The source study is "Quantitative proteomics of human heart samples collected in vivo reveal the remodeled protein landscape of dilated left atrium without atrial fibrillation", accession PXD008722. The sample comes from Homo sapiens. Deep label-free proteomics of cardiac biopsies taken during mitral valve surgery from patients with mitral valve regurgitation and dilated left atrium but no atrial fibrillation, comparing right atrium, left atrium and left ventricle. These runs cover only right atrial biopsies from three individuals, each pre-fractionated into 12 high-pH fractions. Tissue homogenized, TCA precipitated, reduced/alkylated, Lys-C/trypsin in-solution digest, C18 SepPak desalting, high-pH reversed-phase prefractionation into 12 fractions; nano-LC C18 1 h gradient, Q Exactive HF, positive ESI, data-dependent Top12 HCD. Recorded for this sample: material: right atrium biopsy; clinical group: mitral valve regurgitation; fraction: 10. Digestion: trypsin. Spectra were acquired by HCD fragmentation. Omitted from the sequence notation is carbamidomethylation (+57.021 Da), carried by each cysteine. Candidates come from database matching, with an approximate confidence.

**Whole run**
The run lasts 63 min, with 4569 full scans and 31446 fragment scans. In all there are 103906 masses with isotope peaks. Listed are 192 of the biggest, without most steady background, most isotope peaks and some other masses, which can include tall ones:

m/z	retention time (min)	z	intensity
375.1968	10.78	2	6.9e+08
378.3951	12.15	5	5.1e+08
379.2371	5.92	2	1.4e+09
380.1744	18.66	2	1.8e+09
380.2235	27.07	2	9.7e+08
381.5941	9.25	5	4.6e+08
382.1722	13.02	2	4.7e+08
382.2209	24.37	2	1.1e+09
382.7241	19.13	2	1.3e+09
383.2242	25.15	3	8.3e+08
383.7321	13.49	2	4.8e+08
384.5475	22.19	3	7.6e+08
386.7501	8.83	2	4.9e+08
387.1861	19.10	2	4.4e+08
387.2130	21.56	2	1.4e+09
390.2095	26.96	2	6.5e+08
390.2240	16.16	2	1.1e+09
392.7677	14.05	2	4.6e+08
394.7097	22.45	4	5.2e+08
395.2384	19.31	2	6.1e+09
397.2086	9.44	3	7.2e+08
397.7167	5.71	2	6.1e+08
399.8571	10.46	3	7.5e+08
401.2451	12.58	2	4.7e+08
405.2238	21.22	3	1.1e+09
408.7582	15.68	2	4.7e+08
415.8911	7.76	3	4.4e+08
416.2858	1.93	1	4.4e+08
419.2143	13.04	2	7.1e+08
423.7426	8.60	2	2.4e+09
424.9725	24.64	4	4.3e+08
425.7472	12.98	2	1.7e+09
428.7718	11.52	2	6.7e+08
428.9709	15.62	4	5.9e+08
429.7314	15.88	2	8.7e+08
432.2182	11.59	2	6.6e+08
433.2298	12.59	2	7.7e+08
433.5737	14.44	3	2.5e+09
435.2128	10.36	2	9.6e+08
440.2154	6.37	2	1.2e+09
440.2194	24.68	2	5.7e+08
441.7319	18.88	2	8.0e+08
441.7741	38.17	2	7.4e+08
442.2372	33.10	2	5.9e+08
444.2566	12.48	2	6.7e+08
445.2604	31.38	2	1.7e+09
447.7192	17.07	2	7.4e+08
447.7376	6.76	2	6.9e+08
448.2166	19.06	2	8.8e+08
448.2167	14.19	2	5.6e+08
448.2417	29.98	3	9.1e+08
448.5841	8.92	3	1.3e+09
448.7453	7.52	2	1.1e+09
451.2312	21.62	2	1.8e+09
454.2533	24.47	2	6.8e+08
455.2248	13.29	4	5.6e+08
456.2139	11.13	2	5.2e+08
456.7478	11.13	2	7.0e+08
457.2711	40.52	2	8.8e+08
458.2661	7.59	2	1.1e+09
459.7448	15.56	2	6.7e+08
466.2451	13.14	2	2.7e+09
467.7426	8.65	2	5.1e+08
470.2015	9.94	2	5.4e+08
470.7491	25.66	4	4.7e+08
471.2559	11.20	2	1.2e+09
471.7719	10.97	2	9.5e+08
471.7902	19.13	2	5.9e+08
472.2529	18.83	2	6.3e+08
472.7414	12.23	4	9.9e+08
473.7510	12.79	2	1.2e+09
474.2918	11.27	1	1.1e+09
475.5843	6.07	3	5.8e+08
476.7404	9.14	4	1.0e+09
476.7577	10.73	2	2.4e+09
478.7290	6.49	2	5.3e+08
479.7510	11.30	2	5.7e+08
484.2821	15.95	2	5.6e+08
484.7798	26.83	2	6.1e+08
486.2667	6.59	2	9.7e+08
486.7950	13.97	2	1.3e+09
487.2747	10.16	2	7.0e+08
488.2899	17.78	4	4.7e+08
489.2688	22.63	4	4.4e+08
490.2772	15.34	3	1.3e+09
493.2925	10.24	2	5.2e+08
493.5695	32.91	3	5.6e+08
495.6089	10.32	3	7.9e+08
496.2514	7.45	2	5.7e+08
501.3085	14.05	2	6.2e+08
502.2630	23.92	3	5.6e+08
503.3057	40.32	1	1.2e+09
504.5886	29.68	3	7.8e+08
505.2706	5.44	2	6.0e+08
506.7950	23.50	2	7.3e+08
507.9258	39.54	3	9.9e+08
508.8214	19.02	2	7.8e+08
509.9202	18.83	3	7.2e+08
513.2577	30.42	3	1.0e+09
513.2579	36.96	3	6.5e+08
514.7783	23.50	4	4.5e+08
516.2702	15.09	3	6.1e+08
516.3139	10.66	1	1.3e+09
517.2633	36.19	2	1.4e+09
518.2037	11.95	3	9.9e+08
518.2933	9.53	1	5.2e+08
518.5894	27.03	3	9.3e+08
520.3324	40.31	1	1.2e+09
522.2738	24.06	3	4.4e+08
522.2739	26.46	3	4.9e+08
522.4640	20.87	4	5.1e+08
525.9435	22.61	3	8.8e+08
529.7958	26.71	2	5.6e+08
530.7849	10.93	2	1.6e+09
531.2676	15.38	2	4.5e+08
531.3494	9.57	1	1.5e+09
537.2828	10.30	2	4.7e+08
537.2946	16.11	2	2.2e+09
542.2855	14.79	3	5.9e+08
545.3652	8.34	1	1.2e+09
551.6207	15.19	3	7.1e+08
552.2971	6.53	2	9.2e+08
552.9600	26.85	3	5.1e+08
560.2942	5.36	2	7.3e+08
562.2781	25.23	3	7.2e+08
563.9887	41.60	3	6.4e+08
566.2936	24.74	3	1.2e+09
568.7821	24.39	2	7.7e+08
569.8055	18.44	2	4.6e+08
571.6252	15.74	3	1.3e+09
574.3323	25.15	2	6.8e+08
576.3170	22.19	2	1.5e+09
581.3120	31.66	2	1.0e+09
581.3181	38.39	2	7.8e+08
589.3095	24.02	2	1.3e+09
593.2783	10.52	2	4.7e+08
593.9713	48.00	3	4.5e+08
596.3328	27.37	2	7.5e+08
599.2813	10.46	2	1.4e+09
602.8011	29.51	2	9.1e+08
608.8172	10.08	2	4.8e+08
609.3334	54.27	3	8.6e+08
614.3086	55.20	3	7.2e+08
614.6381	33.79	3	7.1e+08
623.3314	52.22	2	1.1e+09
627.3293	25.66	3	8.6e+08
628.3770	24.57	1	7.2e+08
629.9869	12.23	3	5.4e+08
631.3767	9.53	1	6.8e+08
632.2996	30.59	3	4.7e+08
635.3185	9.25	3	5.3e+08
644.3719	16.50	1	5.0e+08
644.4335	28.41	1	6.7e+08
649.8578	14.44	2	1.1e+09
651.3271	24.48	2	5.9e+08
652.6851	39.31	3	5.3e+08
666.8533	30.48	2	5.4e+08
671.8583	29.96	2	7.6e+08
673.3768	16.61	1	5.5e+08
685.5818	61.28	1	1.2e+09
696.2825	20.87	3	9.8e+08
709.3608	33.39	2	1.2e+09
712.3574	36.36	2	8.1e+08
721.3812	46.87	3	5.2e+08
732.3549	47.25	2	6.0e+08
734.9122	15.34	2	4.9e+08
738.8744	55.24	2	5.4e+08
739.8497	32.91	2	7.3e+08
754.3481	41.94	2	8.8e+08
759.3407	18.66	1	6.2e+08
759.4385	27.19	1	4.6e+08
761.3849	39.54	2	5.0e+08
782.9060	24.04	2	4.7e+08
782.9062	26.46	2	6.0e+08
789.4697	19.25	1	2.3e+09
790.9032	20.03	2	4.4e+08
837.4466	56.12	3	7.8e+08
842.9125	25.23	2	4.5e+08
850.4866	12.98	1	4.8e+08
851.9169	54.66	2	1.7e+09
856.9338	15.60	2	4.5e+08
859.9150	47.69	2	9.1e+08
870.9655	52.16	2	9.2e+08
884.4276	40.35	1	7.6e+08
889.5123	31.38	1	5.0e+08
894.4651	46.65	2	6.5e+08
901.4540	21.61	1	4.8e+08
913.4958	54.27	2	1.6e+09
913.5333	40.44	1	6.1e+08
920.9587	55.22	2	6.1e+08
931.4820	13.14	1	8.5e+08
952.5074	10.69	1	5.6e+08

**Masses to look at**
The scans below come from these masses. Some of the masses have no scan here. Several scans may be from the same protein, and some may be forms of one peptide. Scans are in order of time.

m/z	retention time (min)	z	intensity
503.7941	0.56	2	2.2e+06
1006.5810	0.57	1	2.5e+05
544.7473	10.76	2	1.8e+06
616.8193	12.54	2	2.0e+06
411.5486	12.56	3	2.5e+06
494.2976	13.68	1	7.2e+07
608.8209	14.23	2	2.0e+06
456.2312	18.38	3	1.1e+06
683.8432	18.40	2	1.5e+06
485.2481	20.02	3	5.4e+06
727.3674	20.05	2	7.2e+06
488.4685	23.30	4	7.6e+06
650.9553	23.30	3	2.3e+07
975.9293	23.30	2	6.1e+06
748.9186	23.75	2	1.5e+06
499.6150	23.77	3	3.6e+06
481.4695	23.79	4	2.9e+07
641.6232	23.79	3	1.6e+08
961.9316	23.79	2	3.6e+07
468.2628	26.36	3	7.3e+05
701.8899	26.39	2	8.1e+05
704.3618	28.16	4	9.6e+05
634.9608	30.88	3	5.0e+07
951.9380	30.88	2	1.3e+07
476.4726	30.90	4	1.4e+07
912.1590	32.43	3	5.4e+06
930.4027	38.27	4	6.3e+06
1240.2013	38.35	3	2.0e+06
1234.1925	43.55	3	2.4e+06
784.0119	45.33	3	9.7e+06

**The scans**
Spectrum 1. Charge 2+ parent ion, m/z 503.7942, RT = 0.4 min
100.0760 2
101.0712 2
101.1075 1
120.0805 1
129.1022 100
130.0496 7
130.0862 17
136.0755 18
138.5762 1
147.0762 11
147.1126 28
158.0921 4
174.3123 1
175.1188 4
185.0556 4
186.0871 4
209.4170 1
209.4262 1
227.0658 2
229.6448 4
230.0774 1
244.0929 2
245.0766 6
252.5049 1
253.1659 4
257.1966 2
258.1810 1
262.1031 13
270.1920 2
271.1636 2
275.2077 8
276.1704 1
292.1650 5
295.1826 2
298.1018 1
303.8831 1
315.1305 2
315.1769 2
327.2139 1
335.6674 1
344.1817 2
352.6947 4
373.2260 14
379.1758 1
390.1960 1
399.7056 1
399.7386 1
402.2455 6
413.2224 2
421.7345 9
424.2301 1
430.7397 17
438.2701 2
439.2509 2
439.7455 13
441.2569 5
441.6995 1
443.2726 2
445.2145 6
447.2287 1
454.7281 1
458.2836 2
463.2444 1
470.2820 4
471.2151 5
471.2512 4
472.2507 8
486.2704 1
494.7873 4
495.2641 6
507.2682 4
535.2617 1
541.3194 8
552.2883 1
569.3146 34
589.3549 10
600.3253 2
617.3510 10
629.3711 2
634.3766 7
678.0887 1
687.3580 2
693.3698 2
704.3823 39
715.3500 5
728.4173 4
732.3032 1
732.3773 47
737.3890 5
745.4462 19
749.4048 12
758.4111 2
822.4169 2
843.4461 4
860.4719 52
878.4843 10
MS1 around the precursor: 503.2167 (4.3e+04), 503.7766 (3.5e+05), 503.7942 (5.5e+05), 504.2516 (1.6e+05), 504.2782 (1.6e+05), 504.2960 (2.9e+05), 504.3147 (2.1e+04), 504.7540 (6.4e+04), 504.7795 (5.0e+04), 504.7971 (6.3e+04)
Peak assignments:
147.1126 → y1
275.2077 → y2
438.2701 → y3
737.3890 → y6
270.1920 → b2
327.2139 → b3
441.2569 → b4
569.3146 → b5
732.3773 → b6
860.4719 → b7
430.7397 → b7++
129.1022 → y1-H2O
130.0862 → y1-NH3
257.1966 → y2-H2O
258.1810 → y2-NH3
253.1659 → b2-NH3
424.2301 → b4-NH3
552.2883 → b5-NH3
715.3500 → b6-NH3
843.4461 → b7-NH3
421.7345 → b7-H2O++
541.3194 → a5
704.3823 → a6
494.7873 → prec-H2O++
101.0712 → imm. Q
101.1075 → imm. K
136.0755 → imm. Y
Best hit: LRGNQYKK (confident)

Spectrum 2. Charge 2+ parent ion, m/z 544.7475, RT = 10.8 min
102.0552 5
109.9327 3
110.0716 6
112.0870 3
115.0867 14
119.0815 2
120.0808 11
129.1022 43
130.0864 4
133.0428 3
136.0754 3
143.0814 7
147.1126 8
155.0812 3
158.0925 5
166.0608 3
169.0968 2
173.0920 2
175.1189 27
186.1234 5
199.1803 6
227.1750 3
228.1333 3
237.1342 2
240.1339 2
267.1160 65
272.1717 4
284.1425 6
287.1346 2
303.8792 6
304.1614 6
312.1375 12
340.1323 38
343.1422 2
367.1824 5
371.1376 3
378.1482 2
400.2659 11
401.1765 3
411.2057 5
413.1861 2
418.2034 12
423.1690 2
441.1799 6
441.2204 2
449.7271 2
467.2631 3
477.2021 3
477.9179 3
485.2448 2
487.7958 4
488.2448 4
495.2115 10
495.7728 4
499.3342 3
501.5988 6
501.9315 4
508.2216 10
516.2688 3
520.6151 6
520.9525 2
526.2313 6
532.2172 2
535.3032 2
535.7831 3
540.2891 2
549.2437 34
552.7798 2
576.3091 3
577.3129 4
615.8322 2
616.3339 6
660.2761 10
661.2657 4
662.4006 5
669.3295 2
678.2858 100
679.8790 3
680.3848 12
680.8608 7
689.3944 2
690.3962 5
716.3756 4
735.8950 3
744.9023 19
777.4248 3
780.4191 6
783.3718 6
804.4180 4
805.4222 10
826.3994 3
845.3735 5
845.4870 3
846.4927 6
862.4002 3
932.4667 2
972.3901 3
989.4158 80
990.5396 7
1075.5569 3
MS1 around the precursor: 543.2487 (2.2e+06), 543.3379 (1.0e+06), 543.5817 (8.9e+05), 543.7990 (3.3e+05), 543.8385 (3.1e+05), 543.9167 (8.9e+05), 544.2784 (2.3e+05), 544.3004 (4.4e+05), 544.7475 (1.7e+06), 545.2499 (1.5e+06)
Peak assignments: none
Best hit: no confident match

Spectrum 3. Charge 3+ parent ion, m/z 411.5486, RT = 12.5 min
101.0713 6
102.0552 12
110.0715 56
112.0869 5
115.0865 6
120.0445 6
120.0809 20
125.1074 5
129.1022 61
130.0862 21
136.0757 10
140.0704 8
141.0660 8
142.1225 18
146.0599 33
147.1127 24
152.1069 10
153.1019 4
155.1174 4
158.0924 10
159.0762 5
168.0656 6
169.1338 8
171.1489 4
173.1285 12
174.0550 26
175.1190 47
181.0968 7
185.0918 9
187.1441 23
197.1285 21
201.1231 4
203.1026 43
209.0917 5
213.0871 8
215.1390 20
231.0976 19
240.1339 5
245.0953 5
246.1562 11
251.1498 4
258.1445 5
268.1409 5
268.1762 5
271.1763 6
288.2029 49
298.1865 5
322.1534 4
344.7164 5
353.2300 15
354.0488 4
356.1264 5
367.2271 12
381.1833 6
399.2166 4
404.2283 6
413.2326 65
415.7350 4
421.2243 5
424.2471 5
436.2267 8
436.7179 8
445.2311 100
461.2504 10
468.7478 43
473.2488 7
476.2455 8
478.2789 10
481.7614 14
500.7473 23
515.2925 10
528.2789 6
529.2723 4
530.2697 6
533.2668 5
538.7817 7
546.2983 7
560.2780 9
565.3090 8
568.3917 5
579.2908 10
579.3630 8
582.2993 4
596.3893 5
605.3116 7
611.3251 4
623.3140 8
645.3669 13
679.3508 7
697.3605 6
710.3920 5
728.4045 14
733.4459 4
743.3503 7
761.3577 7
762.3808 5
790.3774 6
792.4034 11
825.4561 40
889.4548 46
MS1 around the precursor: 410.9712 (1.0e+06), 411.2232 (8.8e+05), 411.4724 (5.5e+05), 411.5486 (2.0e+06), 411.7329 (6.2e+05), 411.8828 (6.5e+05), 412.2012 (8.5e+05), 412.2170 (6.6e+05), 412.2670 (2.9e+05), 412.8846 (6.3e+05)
Peak assignments:
147.1127 → y1
546.2983 → y4
645.3669 → y5
792.4034 → y6
889.4548 → y7
445.2311 → y7++
560.2780 → y9++
215.1390 → b2
129.1022 → y1-H2O
130.0862 → y1-NH3
258.1445 → y2-H2O
529.2723 → y4-NH3
728.4045 → y6-CH4SO
825.4561 → y7-CH4SO
413.2326 → y7-CH4SO++
436.2267 → y7-H2O++
436.7179 → y7-NH3++
500.7473 → y8-H2O++
528.2789 → y9-CH4SO++
197.1285 → b2-H2O
187.1441 → a2
743.3503 → internal PM[+15.9949]VRNE
102.0552 → imm. E
112.0869 → imm. R-NH3
Best hit: LTEPM[+15.9949]VRNEK (confident)

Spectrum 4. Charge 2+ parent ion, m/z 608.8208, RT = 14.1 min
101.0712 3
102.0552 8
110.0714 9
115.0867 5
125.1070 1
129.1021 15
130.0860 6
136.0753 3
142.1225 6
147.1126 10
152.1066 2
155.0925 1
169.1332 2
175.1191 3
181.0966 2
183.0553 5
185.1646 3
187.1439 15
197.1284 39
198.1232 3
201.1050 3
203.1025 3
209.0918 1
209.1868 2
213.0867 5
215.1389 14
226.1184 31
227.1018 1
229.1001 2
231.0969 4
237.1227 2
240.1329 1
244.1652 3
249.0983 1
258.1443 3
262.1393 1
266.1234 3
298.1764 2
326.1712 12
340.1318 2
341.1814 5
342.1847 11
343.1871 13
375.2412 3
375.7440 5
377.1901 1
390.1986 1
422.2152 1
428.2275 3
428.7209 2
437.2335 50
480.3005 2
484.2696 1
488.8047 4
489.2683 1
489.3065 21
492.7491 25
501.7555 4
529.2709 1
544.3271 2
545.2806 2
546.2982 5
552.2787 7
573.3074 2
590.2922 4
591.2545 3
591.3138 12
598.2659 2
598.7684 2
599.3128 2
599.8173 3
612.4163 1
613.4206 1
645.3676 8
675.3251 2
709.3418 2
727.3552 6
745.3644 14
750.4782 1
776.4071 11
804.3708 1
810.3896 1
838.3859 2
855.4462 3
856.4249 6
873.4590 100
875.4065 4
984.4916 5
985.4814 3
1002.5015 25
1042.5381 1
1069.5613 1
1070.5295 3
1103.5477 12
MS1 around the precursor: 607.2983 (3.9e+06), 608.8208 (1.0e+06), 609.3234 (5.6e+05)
Against scan 3, the neutral mass is about 16.00 Da lighter. Recurring here: scan 3's b2, y1, y4 and y5. Moved by the same mass, divided by the ion's charge: scan 3's y6 to 776.4071, y7 to 873.4590, y7++ to 437.2335, y9++ to 552.2787.
Peak assignments:
147.1126 → y1
390.1986 → y3
546.2982 → y4
645.3676 → y5
776.4071 → y6
873.4590 → y7
437.2335 → y7++
1002.5015 → y8
501.7555 → y8++
1103.5477 → y9
552.2787 → y9++
215.1389 → b2
1070.5295 → b9
129.1021 → y1-H2O
130.0860 → y1-NH3
258.1443 → y2-H2O
529.2709 → y4-NH3
855.4462 → y7-H2O
428.2275 → y7-H2O++
428.7209 → y7-NH3++
984.4916 → y8-H2O
985.4814 → y8-NH3
492.7491 → y8-H2O++
197.1284 → b2-H2O
326.1712 → b3-H2O
187.1439 → a2
1042.5381 → a9
599.8173 → prec-H2O++
201.1050 → internal PM-CO
203.1025 → internal TE-CO
209.0918 → internal EP-H2O
213.0867 → internal TE-H2O
227.1018 → internal EP
229.1001 → internal PM
231.0969 → internal TE
484.2696 → internal PMVR
727.3552 → internal PMVRNE
102.0552 → imm. E
Best hit: LTEPMVRNEK (confident)

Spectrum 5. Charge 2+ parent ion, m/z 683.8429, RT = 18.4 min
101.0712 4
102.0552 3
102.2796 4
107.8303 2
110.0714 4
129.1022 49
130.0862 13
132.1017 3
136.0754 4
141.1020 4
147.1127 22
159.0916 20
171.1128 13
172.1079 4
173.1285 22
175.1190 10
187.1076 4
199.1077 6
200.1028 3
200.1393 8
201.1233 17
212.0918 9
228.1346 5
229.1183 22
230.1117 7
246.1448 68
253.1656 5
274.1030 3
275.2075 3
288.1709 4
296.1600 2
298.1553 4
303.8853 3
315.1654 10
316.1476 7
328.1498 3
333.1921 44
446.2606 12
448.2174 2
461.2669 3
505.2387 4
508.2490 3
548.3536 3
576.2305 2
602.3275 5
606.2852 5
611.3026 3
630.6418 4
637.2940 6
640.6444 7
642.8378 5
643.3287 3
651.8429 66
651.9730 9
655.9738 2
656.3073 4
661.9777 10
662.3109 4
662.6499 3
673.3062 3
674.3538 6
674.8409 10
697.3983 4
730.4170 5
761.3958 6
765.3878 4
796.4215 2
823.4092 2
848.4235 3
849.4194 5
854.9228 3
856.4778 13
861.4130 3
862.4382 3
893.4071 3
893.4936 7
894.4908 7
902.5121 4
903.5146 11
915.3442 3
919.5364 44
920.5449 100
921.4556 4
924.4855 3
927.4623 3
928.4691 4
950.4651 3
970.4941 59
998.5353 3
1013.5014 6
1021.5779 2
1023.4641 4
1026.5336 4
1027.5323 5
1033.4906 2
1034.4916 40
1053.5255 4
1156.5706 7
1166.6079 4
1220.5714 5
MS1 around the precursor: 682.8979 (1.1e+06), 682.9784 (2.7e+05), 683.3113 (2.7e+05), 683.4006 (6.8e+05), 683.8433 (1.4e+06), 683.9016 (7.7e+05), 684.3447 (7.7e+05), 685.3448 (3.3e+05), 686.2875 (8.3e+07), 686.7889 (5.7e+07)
Peak assignments:
147.1127 → y1
333.1921 → y2
448.2174 → y3
505.2387 → y4
606.2852 → y5
950.4651 → y9
761.3958 → b7
862.4382 → b8
1034.4916 → b10
1220.5714 → b11
129.1022 → y1-H2O
130.0862 → y1-NH3
1033.4906 → y10-CH4SO
253.1656 → b2-NH3
697.3983 → b7-CH4SO
970.4941 → b10-CH4SO
1156.5706 → b11-CH4SO
651.8429 → prec-CH4SO++
674.8409 → prec-H2O++
159.0916 → imm. W
Best hit: IRM[+15.9949]TSGVTGDWK (confident)

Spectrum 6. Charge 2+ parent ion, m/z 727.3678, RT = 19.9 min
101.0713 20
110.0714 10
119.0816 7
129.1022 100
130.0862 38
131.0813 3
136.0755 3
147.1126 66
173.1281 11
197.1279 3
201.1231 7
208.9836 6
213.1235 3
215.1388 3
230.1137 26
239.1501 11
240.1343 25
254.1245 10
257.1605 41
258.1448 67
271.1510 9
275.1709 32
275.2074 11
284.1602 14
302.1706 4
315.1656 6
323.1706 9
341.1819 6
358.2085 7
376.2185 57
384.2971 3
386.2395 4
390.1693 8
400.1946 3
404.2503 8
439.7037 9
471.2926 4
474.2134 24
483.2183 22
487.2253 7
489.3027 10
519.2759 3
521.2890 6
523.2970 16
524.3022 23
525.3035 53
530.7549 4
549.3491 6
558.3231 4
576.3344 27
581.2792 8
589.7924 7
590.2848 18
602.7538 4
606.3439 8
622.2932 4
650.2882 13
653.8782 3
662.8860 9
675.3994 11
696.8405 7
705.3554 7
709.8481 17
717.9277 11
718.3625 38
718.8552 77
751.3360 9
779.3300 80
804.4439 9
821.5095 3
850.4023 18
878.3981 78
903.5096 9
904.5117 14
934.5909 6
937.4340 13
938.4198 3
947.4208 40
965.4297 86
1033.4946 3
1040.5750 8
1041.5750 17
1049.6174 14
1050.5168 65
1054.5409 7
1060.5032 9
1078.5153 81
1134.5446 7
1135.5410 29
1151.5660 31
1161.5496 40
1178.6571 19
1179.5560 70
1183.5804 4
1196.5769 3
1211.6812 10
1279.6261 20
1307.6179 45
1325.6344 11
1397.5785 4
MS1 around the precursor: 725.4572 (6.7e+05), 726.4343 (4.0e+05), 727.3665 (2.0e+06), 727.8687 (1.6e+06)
Peak assignments:
147.1126 → y1
275.1709 → y2
376.2185 → y3
489.3027 → y4
576.3344 → y5
675.3994 → y6
804.4439 → y7
1054.5409 → y9
1183.5804 → y10
271.1510 → b2
400.1946 → b3
487.2253 → b4
650.2882 → b5
779.3300 → b6
390.1693 → b6++
878.3981 → b7
439.7037 → b7++
965.4297 → b8
483.2183 → b8++
1078.5153 → b9
1179.5560 → b10
590.2848 → b10++
1307.6179 → b11
129.1022 → y1-H2O
130.0862 → y1-NH3
257.1605 → y2-H2O
258.1448 → y2-NH3
358.2085 → y3-H2O
471.2926 → y4-H2O
558.3231 → y5-H2O
254.1245 → b2-NH3
947.4208 → b8-H2O
474.2134 → b8-H2O++
1060.5032 → b9-H2O
530.7549 → b9-H2O++
1161.5496 → b10-H2O
581.2792 → b10-H2O++
622.2932 → a5
751.3360 → a6
850.4023 → a7
937.4340 → a8
1050.5168 → a9
1151.5660 → a10
1279.6261 → a11
718.3625 → prec-H2O++
718.8552 → prec-NH3++
173.1281 → internal SL-CO
197.1279 → internal LT-H2O
201.1231 → internal SL
215.1388 → internal LT
230.1137 → internal TQ
284.1602 → internal SLT-H2O
302.1706 → internal SLT
101.0713 → imm. Q
136.0755 → imm. Y
Best hit: NRESYEVSLTQK (confident)

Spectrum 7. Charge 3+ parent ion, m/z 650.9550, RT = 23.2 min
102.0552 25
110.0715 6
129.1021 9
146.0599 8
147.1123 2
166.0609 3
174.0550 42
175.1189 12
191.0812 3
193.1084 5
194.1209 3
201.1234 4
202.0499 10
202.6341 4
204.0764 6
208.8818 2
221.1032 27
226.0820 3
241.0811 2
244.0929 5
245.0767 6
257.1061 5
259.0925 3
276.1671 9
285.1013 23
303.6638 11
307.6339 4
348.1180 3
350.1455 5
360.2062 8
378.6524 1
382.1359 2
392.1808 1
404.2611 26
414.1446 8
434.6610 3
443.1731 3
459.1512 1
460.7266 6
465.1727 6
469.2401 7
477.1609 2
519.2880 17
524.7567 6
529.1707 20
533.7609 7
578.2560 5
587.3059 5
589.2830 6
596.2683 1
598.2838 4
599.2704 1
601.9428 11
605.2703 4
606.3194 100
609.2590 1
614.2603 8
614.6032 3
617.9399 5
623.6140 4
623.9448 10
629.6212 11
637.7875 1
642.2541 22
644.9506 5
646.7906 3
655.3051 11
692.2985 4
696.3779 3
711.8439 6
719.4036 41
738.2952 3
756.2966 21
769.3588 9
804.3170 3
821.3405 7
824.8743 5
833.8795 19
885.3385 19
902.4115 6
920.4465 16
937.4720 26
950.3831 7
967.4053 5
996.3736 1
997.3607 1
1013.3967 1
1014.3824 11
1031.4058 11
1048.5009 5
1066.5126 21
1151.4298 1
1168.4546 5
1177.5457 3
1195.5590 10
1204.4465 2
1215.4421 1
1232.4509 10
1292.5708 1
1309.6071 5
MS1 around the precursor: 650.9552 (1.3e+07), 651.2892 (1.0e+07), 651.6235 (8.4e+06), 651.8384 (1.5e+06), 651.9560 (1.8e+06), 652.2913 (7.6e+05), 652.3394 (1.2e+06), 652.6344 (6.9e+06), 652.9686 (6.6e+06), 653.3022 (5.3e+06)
Peak assignments:
175.1189 → y1
276.1671 → y2
404.2611 → y3
202.6341 → y3++
519.2880 → y4
606.3194 → y5
303.6638 → y5++
719.4036 → y6
360.2062 → y6++
937.4720 → y7
469.2401 → y7++
1066.5126 → y8
533.7609 → y8++
1195.5590 → y9
598.2838 → y9++
1309.6071 → y10
655.3051 → y10++
711.8439 → y11++
769.3588 → y12++
833.8795 → y13++
902.4115 → y14++
601.9428 → y14+++
285.1013 → b2
414.1446 → b3
529.1707 → b4
642.2541 → b5
756.2966 → b6
378.6524 → b6++
885.3385 → b7
443.1731 → b7++
1014.3824 → b8
1232.4509 → b9
194.1209 → y3-NH3++
920.4465 → y7-NH3
460.7266 → y7-NH3++
1048.5009 → y8-H2O
524.7567 → y8-H2O++
1177.5457 → y9-H2O
1292.5708 → y10-NH3
646.7906 → y10-NH3++
824.8743 → y13-H2O++
221.1032 → b2-CH4SO
350.1455 → b3-CH4SO
465.1727 → b4-CH4SO
578.2560 → b5-CH4SO
692.2985 → b6-CH4SO
821.3405 → b7-CH4SO
434.6610 → b7-NH3++
950.3831 → b8-CH4SO
996.3736 → b8-H2O
997.3607 → b8-NH3
1168.4546 → b9-CH4SO
257.1061 → a2
614.2603 → a5
629.6212 → prec-CH4SO+++
644.9506 → prec-H2O+++
201.1234 → internal IS
226.0820 → internal NE-H2O
241.0811 → internal EE-H2O
244.0929 → internal NE
245.0767 → internal ED
259.0925 → internal EE
348.1180 → internal EW[+31.9898]
382.1359 → internal HED
459.1512 → internal EEW[+31.9898]-H2O
477.1609 → internal EEW[+31.9898]
102.0552 → imm. E
110.0715 → imm. H
Best hit: M[+15.9949]HEDINEEW[+31.9898]ISDKTR (probable)

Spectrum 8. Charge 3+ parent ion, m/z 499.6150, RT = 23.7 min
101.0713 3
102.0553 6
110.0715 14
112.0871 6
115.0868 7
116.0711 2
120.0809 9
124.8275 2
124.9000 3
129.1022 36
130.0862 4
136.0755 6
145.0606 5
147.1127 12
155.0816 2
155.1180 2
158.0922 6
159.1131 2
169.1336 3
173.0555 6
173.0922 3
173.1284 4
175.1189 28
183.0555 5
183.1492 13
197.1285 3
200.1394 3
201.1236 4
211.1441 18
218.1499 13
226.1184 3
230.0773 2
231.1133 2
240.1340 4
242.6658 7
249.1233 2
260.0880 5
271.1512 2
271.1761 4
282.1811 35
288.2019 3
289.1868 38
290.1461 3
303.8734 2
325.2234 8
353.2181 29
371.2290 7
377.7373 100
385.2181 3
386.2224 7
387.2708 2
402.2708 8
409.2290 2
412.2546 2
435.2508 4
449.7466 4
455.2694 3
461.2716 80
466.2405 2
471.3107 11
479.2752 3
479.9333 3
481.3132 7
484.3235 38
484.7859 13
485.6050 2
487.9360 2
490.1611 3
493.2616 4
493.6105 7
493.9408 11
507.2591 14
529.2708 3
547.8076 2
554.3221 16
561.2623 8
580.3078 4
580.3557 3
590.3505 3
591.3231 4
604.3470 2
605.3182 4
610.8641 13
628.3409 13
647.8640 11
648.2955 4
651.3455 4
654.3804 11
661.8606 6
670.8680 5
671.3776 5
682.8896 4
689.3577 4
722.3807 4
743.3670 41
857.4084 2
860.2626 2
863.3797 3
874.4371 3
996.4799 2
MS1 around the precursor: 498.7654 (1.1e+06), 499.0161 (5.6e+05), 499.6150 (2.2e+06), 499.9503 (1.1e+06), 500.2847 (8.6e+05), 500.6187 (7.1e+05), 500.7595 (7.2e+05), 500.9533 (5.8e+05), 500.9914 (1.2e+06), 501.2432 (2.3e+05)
Peak assignments:
175.1189 → y1
288.2019 → y2
387.2708 → y3
484.3235 → y4
242.6658 → y4++
377.7373 → y7++
435.2508 → y8++
484.7859 → y9++
461.2716 → y13+++
173.0555 → b2
260.0880 → b3
529.2708 → b5
628.3409 → b6
743.3670 → b7
857.4084 → b9
507.2591 → b10++
605.3182 → b12++
661.8606 → b13++
158.0922 → y1-NH3
271.1761 → y2-NH3
554.3221 → y10-NH3++
610.8641 → y11-NH3++
654.3804 → y12-NH3++
682.8896 → y13-NH3++
996.4799 → b10-NH3
145.0606 → a2
493.6105 → prec-H2O+++
493.9408 → prec-NH3+++
169.1336 → internal PV-CO
173.1284 → internal SL-CO
197.1285 → internal PV
201.1236 → internal SL
230.0773 → internal N[+0.9840]GG
271.1512 → internal GGR
112.0871 → imm. R-NH3
Best hit: DGSLRVN[+0.9840]GGRPVLR (confident)

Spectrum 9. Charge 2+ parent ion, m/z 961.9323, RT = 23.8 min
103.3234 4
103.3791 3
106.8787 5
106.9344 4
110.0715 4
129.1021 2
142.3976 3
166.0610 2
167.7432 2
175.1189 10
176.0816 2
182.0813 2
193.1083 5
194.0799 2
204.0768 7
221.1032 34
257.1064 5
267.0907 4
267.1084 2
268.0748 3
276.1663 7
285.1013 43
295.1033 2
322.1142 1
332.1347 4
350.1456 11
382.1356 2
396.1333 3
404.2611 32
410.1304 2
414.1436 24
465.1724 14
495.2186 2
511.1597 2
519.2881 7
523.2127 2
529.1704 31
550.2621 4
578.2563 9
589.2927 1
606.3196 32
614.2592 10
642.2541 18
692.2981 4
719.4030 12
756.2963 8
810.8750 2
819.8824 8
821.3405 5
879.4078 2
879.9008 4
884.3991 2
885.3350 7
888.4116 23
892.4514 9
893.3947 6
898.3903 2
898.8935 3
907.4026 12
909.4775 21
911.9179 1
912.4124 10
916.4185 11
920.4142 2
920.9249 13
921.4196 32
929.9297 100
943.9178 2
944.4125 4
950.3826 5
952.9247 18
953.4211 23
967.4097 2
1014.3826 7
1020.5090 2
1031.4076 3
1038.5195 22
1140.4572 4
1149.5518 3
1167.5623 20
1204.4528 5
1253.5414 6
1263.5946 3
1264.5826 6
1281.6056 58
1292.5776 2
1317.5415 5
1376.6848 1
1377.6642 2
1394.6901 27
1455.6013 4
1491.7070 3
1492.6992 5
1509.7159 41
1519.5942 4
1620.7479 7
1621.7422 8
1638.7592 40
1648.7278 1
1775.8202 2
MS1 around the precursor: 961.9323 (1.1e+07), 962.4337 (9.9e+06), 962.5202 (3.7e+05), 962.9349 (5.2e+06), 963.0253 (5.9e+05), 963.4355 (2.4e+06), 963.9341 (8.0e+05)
Compared with scan 7, the neutral mass is about 27.99 Da lighter. The peaks in common include that scan's b7, b8, y1, y2, y3, y4, y5 and y6. Shifted by that mass: scan 7's b9 to 1204.4528, y7 to 909.4775, y8 to 1038.5195, y9 to 1167.5623, y10 to 1281.6056.
Peak assignments:
175.1189 → y1
276.1663 → y2
404.2611 → y3
519.2881 → y4
606.3196 → y5
719.4030 → y6
909.4775 → y7
1038.5195 → y8
1167.5623 → y9
1281.6056 → y10
1394.6901 → y11
1509.7159 → y12
1638.7592 → y13
819.8824 → y13++
1775.8202 → y14
888.4116 → y14++
285.1013 → b2
414.1436 → b3
529.1704 → b4
642.2541 → b5
756.2963 → b6
885.3350 → b7
1014.3826 → b8
1204.4528 → b9
1317.5415 → b10
1519.5942 → b12
589.2927 → y5-NH3
892.4514 → y7-NH3
1020.5090 → y8-H2O
1149.5518 → y9-H2O
1263.5946 → y10-H2O
1264.5826 → y10-NH3
1376.6848 → y11-H2O
1377.6642 → y11-NH3
1491.7070 → y12-H2O
1492.6992 → y12-NH3
1620.7479 → y13-H2O
1621.7422 → y13-NH3
810.8750 → y13-H2O++
879.4078 → y14-H2O++
879.9008 → y14-NH3++
221.1032 → b2-CH4SO
267.0907 → b2-H2O
350.1456 → b3-CH4SO
396.1333 → b3-H2O
465.1724 → b4-CH4SO
511.1597 → b4-H2O
578.2563 → b5-CH4SO
692.2981 → b6-CH4SO
821.3405 → b7-CH4SO
950.3826 → b8-CH4SO
1140.4572 → b9-CH4SO
1253.5414 → b10-CH4SO
1455.6013 → b12-CH4SO
257.1064 → a2
614.2592 → a5
929.9297 → prec-CH4SO++
952.9247 → prec-H2O++
953.4211 → prec-NH3++
267.1084 → internal HE
382.1356 → internal HED
495.2186 → internal HEDI
110.0715 → imm. H
Best hit: M[+15.9949]HEDINEEW[+3.9949]ISDKTR (probable)

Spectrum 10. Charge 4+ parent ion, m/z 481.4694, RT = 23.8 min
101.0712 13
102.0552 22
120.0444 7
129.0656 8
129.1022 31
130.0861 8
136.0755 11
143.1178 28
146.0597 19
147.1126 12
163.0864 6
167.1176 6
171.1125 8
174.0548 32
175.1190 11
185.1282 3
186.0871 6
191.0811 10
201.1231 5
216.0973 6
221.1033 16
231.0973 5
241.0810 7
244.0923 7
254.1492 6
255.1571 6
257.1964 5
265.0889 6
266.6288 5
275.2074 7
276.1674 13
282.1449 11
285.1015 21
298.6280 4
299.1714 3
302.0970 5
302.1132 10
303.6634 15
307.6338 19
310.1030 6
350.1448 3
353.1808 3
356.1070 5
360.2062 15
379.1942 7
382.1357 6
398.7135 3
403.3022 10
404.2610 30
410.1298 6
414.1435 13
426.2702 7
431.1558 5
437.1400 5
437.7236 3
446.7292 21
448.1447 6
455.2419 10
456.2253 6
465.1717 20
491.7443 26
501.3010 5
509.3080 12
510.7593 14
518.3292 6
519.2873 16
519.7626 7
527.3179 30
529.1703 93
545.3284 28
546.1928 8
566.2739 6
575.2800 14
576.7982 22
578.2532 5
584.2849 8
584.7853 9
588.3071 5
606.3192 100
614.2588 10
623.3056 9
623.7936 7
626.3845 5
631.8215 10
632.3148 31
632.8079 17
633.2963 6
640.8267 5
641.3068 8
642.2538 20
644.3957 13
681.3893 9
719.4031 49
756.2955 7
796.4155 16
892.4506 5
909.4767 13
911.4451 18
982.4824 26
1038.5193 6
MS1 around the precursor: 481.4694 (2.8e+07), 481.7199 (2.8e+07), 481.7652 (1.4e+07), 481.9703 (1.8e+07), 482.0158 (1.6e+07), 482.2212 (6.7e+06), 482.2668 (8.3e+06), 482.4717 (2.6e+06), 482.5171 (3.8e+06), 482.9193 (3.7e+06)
Same neutral mass as scan 9, in a different charge state and at about the same time. The peaks in common include scan 9's y1, y2, y3, y4, y5, y6, y7 and y8.
Peak assignments:
175.1190 → y1
276.1674 → y2
404.2610 → y3
519.2873 → y4
606.3192 → y5
303.6634 → y5++
719.4031 → y6
360.2062 → y6++
909.4767 → y7
455.2419 → y7++
1038.5193 → y8
519.7626 → y8++
584.2849 → y9++
641.3068 → y10++
285.1015 → b2
414.1435 → b3
529.1703 → b4
265.0889 → b4++
642.2538 → b5
756.2955 → b6
588.3071 → y5-H2O
892.4506 → y7-NH3
446.7292 → y7-NH3++
510.7593 → y8-H2O++
575.2800 → y9-H2O++
221.1033 → b2-CH4SO
350.1448 → b3-CH4SO
465.1717 → b4-CH4SO
578.2532 → b5-CH4SO
614.2588 → a5
382.1357 → internal HED
102.0552 → imm. E
584.7853 → y9++ M+1
Best hit: M[+15.9949]HEDINEEW[+3.9949]ISDKTR (probable)

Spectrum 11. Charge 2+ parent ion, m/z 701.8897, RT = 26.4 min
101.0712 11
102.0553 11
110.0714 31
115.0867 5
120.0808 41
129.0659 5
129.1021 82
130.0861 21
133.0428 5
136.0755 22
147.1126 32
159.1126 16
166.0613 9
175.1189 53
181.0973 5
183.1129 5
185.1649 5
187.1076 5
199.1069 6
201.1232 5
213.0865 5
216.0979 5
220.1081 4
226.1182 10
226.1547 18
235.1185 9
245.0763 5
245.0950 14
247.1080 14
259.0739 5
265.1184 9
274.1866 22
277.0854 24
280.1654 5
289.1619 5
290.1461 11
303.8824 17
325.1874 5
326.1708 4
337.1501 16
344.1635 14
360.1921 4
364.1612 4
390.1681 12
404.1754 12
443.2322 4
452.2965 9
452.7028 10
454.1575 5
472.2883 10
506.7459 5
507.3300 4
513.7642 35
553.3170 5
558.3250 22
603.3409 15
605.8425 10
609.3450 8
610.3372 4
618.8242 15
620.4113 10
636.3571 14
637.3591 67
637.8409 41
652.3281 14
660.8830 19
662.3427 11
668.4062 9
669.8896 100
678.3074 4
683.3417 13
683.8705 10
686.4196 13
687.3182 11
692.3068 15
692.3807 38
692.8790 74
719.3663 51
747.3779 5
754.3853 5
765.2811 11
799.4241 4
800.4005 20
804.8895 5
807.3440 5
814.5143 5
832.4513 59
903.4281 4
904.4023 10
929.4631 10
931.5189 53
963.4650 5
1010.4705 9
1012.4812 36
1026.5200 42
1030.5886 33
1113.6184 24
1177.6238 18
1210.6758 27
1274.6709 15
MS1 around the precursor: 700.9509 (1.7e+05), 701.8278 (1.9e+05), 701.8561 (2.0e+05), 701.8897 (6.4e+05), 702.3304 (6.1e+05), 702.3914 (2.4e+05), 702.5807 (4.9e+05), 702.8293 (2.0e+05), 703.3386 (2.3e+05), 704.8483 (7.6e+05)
Peak assignments:
175.1189 → y1
662.3427 → y6
719.3663 → y7
832.4513 → y8
931.5189 → y9
1030.5886 → y10
1177.6238 → y11
1274.6709 → y12
637.8409 → y12++
226.1547 → b2
1113.6184 → y11-CH4SO
1210.6758 → y12-CH4SO
605.8425 → y12-CH4SO++
507.3300 → b5-CH4SO
553.3170 → b5-H2O
620.4113 → b6-CH4SO
669.8896 → prec-CH4SO++
692.8790 → prec-H2O++
344.1635 → internal PM[+15.9949]V
443.2322 → internal PM[+15.9949]VV
Best hit: KPM[+15.9949]VVLGSSALQ[+0.9840]R (probable)

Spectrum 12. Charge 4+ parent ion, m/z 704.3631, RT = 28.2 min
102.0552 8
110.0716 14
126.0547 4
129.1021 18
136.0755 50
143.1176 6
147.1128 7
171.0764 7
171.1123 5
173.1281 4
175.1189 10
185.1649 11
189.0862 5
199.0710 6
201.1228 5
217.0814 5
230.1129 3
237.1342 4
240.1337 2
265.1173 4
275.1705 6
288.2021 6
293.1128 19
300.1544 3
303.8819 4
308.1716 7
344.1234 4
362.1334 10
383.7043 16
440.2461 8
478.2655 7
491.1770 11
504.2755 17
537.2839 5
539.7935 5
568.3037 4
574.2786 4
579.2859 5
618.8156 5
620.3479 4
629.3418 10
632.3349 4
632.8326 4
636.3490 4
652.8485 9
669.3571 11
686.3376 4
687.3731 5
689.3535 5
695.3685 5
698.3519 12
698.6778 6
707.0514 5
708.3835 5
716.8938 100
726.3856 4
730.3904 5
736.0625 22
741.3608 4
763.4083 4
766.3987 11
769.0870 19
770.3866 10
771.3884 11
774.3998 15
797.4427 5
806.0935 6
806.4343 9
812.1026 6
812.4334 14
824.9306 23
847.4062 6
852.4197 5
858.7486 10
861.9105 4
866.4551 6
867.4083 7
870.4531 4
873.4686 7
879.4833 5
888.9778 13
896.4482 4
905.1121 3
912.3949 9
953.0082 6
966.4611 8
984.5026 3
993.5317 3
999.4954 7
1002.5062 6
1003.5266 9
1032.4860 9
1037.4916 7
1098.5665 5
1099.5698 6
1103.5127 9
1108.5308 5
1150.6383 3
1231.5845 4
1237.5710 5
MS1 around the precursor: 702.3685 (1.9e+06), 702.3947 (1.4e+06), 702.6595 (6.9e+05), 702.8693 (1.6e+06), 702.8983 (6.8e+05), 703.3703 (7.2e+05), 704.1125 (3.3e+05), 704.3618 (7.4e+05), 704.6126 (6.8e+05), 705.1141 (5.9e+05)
Peak assignments:
147.1128 → y1
993.5317 → y8
716.8938 → y12++
478.2655 → y12+++
824.9306 → y14++
888.9778 → y15++
953.0082 → y16++
1003.5266 → y17++
669.3571 → y17+++
707.0514 → y18+++
736.0625 → y19+++
769.0870 → y20+++
812.1026 → y21+++
866.4551 → y22+++
217.0814 → b2
129.1021 → y1-H2O
708.3835 → y12-NH3++
199.0710 → b2-H2O
362.1334 → b3-H2O
491.1770 → b4-H2O
574.2786 → b10-H2O++
102.0552 → a1
189.0862 → a2
173.1281 → internal SL-CO
201.1228 → internal SL
230.1129 → internal TQ
265.1173 → internal YE-CO
293.1128 → internal YE
110.0716 → imm. H
136.0755 → imm. Y
812.4334 → y21+++ M+1
Best hit: ESYEVSLTQKTDPSVRPMHERVPK isolated at M+1 (confident)

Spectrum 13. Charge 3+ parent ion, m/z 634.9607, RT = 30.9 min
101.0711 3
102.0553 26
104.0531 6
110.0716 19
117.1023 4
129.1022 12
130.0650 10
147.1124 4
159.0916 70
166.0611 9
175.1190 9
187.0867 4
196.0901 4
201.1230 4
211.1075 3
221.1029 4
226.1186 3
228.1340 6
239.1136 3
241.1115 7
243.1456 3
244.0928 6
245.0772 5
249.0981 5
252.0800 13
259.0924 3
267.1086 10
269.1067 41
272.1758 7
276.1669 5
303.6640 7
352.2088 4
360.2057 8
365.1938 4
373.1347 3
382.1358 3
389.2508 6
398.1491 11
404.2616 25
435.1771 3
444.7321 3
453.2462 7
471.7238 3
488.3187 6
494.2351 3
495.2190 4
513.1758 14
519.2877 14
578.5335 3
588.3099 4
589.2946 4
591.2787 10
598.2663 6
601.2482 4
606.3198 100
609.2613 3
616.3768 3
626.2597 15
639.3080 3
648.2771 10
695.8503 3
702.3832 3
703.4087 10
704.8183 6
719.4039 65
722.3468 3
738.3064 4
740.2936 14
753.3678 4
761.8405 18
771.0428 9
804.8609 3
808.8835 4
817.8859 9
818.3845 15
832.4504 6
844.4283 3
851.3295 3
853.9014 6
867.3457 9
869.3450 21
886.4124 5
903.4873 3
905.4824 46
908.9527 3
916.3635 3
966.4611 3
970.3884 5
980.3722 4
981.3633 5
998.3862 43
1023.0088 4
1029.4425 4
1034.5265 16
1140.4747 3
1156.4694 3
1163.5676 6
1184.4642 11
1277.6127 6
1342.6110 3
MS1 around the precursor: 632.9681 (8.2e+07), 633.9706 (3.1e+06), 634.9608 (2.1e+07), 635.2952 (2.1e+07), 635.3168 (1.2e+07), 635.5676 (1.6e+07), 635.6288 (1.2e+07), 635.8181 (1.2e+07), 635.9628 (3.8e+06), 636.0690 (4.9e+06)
Relative to scan 10, this peptide measures about 19.99 Da lighter. Shared peaks include scan 10's y1, y2, y3, y4, y5, y5++, y6 and y6++.
Peak assignments:
175.1190 → y1
276.1669 → y2
404.2616 → y3
519.2877 → y4
606.3198 → y5
303.6640 → y5++
719.4039 → y6
360.2057 → y6++
905.4824 → y7
453.2462 → y7++
1034.5265 → y8
1163.5676 → y9
1277.6127 → y10
639.3080 → y10++
695.8503 → y11++
753.3678 → y12++
817.8859 → y13++
886.4124 → y14++
591.2787 → y14+++
269.1067 → b2
398.1491 → b3
513.1758 → b4
626.2597 → b5
869.3450 → b7
435.1771 → b7++
998.3862 → b8
1184.4642 → b9
588.3099 → y5-H2O
589.2946 → y5-NH3
702.3832 → y6-NH3
444.7321 → y7-NH3++
808.8835 → y13-H2O++
851.3295 → b7-H2O
980.3722 → b8-H2O
981.3633 → b8-NH3
241.1115 → a2
598.2663 → a5
970.3884 → a8
1156.4694 → a9
201.1230 → internal IS
228.1340 → internal IN
239.1136 → internal HE-CO
244.0928 → internal NE
245.0772 → internal ED
249.0981 → internal HE-H2O
259.0924 → internal EE
267.1086 → internal HE
373.1347 → internal NEE
382.1358 → internal HED
495.2190 → internal HEDI
102.0553 → imm. E
104.0531 → imm. M
110.0716 → imm. H
159.0916 → imm. W
818.3845 → y13++ M+1
Best hit: MHEDINEEWISDKTR (confident)

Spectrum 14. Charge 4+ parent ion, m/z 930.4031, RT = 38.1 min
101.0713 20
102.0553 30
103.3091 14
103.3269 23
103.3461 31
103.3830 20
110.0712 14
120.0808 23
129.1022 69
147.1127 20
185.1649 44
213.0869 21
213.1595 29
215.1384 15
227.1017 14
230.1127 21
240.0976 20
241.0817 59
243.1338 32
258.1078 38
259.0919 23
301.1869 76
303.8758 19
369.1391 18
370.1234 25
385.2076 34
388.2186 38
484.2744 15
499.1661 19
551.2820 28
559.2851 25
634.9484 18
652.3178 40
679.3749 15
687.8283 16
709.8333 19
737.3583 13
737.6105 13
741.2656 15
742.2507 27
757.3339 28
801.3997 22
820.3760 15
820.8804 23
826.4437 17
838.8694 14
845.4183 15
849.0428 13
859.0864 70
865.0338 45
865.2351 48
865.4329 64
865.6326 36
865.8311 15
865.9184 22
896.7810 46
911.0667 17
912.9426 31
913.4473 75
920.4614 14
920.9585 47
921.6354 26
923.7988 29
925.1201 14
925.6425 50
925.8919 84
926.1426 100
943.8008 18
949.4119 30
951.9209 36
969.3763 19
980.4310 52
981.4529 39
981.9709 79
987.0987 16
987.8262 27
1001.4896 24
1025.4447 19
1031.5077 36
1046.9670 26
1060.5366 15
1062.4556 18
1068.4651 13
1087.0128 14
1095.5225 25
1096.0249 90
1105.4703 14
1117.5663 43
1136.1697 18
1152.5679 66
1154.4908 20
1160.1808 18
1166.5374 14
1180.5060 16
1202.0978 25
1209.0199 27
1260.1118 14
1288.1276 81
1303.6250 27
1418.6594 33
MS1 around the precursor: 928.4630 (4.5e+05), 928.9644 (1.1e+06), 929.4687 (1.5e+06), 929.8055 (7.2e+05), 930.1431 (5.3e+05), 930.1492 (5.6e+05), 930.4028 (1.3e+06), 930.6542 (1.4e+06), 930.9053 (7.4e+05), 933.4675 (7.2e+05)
Peak assignments:
147.1127 → y1
301.1869 → y3
388.2186 → y4
551.2820 → y5
679.3749 → y6
826.4437 → y7
1060.5366 → y9
1117.5663 → y10
559.2851 → y10++
1303.6250 → y12
652.3178 → y12++
1418.6594 → y13
709.8333 → y13++
838.8694 → y15++
951.9209 → y17++
634.9484 → y17+++
980.4310 → y18++
1180.5060 → y22++
1209.0199 → y23++
849.0428 → y24+++
911.0667 → y26+++
949.4119 → y27+++
987.0987 → y28+++
1025.4447 → y29+++
258.1078 → b2
129.1022 → y1-H2O
240.0976 → b2-H2O
241.0817 → b2-NH3
369.1391 → b3-H2O
370.1234 → b3-NH3
499.1661 → b4-NH3
741.2656 → b6-H2O
742.2507 → b6-NH3
969.3763 → b8-H2O
101.0713 → a1
230.1127 → a2
925.6425 → prec-H2O++++
925.8919 → prec-NH3++++
102.0553 → imm. E
120.0808 → imm. F
926.1426 → prec-NH3++++ M+1
Best hit: QEEEQDLDGEKGPSSEGPEEEDGEGFSFKYSPGK isolated at M+1 (confident)

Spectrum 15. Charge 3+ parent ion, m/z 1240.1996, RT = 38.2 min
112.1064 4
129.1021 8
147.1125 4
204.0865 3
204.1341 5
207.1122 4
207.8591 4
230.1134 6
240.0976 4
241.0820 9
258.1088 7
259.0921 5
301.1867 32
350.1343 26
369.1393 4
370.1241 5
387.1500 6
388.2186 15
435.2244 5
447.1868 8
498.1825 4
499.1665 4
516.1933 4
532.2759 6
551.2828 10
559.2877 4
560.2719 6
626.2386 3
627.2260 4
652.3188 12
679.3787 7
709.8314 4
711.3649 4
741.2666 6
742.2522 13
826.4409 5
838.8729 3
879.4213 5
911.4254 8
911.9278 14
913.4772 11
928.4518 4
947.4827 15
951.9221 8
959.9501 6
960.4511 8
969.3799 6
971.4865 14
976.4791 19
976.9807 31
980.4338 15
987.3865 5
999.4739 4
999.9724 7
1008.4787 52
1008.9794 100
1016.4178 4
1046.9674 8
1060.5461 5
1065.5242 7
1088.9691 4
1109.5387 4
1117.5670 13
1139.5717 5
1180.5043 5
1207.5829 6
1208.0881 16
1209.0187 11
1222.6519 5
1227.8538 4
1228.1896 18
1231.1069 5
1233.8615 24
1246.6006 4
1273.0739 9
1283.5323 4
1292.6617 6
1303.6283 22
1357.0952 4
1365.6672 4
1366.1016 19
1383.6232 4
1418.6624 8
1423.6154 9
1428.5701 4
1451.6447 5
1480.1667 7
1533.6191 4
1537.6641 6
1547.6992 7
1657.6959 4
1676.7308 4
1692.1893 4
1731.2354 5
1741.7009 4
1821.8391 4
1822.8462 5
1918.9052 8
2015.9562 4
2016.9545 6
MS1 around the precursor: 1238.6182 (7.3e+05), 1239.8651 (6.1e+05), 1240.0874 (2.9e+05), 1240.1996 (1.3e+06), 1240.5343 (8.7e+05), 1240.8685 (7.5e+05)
Peak assignments:
147.1125 → y1
204.1341 → y2
301.1867 → y3
388.2186 → y4
551.2828 → y5
679.3787 → y6
826.4409 → y7
913.4772 → y8
1060.5461 → y9
1117.5670 → y10
559.2877 → y10++
1246.6006 → y11
1303.6283 → y12
652.3188 → y12++
1418.6624 → y13
709.8314 → y13++
1547.6992 → y14
1676.7308 → y15
838.8729 → y15++
951.9221 → y17++
980.4338 → y18++
1180.5043 → y22++
1209.0187 → y23++
1273.0739 → y24++
1366.1016 → y26++
1423.6154 → y27++
1480.1667 → y28++
1537.6641 → y29++
258.1088 → b2
387.1500 → b3
516.1933 → b4
987.3865 → b8
129.1021 → y1-H2O
1357.0952 → y26-H2O++
1657.6959 → y31-NH3++
240.0976 → b2-H2O
241.0820 → b2-NH3
369.1393 → b3-H2O
370.1241 → b3-NH3
498.1825 → b4-H2O
499.1665 → b4-NH3
626.2386 → b5-H2O
627.2260 → b5-NH3
741.2666 → b6-H2O
742.2522 → b6-NH3
969.3799 → b8-H2O
1283.5323 → b11-H2O
1741.7009 → b16-NH3
230.1134 → a2
1233.8615 → prec-H2O+++
259.0921 → internal EE
Best hit: QEEEQDLDGEKGPSSEGPEEEDGEGFSFKYSPGK isolated at M+1 (confident)

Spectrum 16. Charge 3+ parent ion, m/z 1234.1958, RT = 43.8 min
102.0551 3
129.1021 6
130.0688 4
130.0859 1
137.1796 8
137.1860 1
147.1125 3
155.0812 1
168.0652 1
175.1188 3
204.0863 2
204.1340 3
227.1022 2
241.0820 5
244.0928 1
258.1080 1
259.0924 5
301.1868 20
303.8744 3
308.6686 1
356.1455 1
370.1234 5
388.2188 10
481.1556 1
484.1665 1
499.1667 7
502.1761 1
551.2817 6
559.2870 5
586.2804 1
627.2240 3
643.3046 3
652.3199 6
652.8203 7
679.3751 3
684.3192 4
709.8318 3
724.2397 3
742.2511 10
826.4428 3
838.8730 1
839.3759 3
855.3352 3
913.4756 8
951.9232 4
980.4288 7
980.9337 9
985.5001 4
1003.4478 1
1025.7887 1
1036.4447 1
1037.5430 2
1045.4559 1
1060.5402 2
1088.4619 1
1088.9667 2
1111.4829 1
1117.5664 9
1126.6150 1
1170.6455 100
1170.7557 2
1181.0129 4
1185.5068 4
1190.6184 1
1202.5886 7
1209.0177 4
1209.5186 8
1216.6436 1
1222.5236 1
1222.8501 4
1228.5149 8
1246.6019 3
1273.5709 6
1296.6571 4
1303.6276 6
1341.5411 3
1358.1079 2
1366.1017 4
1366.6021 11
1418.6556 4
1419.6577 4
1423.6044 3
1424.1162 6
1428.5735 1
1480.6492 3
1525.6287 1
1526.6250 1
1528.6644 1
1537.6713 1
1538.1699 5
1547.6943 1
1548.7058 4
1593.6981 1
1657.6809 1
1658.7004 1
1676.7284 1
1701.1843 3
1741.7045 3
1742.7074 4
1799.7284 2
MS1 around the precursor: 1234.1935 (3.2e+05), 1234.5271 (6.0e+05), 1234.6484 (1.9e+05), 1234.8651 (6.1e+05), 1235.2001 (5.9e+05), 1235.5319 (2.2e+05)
Peak assignments:
147.1125 → y1
204.1340 → y2
301.1868 → y3
388.2188 → y4
551.2817 → y5
679.3751 → y6
826.4428 → y7
913.4756 → y8
1060.5402 → y9
1117.5664 → y10
559.2870 → y10++
1246.6019 → y11
1303.6276 → y12
652.3199 → y12++
1418.6556 → y13
709.8318 → y13++
1547.6943 → y14
1676.7284 → y15
838.8730 → y15++
951.9232 → y17++
980.4288 → y18++
1088.4619 → y20++
1209.0177 → y23++
1366.1017 → y26++
1423.6044 → y27++
1537.6713 → y29++
241.0820 → b2
370.1234 → b3
499.1667 → b4
627.2240 → b5
742.2511 → b6
855.3352 → b7
1341.5411 → b12
1525.6287 → b14
1741.7045 → b16
129.1021 → y1-H2O
130.0859 → y1-NH3
1036.4447 → y19-NH3++
1528.6644 → y29-H2O++
481.1556 → b4-H2O
724.2397 → b6-H2O
1228.5149 → prec-NH3+++
244.0928 → internal GEG
356.1455 → internal PEE
502.1761 → internal EEQD
102.0551 → imm. E
652.8203 → y12++ M+1
980.9337 → y18++ M+1
1088.9667 → y20++ M+1
1209.5186 → y23++ M+1
1366.6021 → y26++ M+1
1419.6577 → y13 M+1
1424.1162 → y27++ M+1
1526.6250 → b14 M+1
1742.7074 → b16 M+1
Best hit: [-17.0265]-QEEEQDLDGEKGPSSEGPEEEDGEGFSFKYSPGK (confident)

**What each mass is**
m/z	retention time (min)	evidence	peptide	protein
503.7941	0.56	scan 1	LRGNQYKK	MXRA7
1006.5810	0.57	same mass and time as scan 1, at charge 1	LRGNQYKK	MXRA7
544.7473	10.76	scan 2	not assigned	-
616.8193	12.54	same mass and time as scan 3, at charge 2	LTEPM[+15.9949]VRNEK	NDUFS1
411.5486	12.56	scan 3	LTEPM[+15.9949]VRNEK	NDUFS1
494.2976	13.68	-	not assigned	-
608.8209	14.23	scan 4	LTEPMVRNEK	NDUFS1
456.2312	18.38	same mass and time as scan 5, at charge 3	IRM[+15.9949]TSGVTGDWK	NDUFS1
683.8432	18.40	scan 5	IRM[+15.9949]TSGVTGDWK	NDUFS1
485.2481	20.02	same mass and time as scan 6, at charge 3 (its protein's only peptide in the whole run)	NRESYEVSLTQK	OCIAD1 (rests on one peptide)
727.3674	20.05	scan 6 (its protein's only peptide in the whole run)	NRESYEVSLTQK	OCIAD1 (rests on one peptide)
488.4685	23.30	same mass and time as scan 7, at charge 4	M[+15.9949]HEDINEEW[+31.9898]ISDKTR	NDUFS1
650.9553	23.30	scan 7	M[+15.9949]HEDINEEW[+31.9898]ISDKTR	NDUFS1
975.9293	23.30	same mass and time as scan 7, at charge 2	M[+15.9949]HEDINEEW[+31.9898]ISDKTR	NDUFS1
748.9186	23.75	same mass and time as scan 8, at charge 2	DGSLRVN[+0.9840]GGRPVLR	HSPG2
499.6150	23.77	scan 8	DGSLRVN[+0.9840]GGRPVLR	HSPG2
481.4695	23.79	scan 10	M[+15.9949]HEDINEEW[+3.9949]ISDKTR	NDUFS1
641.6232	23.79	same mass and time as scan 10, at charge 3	M[+15.9949]HEDINEEW[+3.9949]ISDKTR	NDUFS1
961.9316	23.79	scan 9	M[+15.9949]HEDINEEW[+3.9949]ISDKTR	NDUFS1
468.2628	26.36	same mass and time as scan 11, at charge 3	KPM[+15.9949]VVLGSSALQ[+0.9840]R	NDUFS1
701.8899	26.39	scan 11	KPM[+15.9949]VVLGSSALQ[+0.9840]R	NDUFS1
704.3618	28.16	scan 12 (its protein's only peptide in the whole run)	ESYEVSLTQKTDPSVRPMHERVPK isolated at M+1	OCIAD1 (rests on one peptide)
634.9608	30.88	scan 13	MHEDINEEWISDKTR	NDUFS1
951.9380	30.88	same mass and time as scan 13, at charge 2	MHEDINEEWISDKTR	NDUFS1
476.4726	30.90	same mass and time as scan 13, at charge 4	MHEDINEEWISDKTR	NDUFS1
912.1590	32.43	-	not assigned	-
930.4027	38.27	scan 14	QEEEQDLDGEKGPSSEGPEEEDGEGFSFKYSPGK isolated at M+1	MXRA7
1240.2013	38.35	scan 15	QEEEQDLDGEKGPSSEGPEEEDGEGFSFKYSPGK isolated at M+1	MXRA7
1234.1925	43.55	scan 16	[-17.0265]-QEEEQDLDGEKGPSSEGPEEEDGEGFSFKYSPGK	MXRA7
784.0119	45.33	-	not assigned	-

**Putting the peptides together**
- Scans 1, 14, 15 and 16: 2 peptides of Matrix-remodeling-associated protein 7 (MXRA7, P84157). These scans cover residues 114-155 of its 204 residues.
- Scans 3, 4, 5, 7, 9, 10, 11 and 13: 4 peptides of NADH-ubiquinone oxidoreductase 75 kDa subunit, mitochondrial (NDUFS1, P28331). These scans cover residues 277-291, 302-311, 471-483 and 500-511 of its 727 residues.
- Scans 6 and 12: 2 peptides of OCIA domain-containing protein 1 (OCIAD1, Q9NX40). These scans cover residues 206-231 of its 245 residues.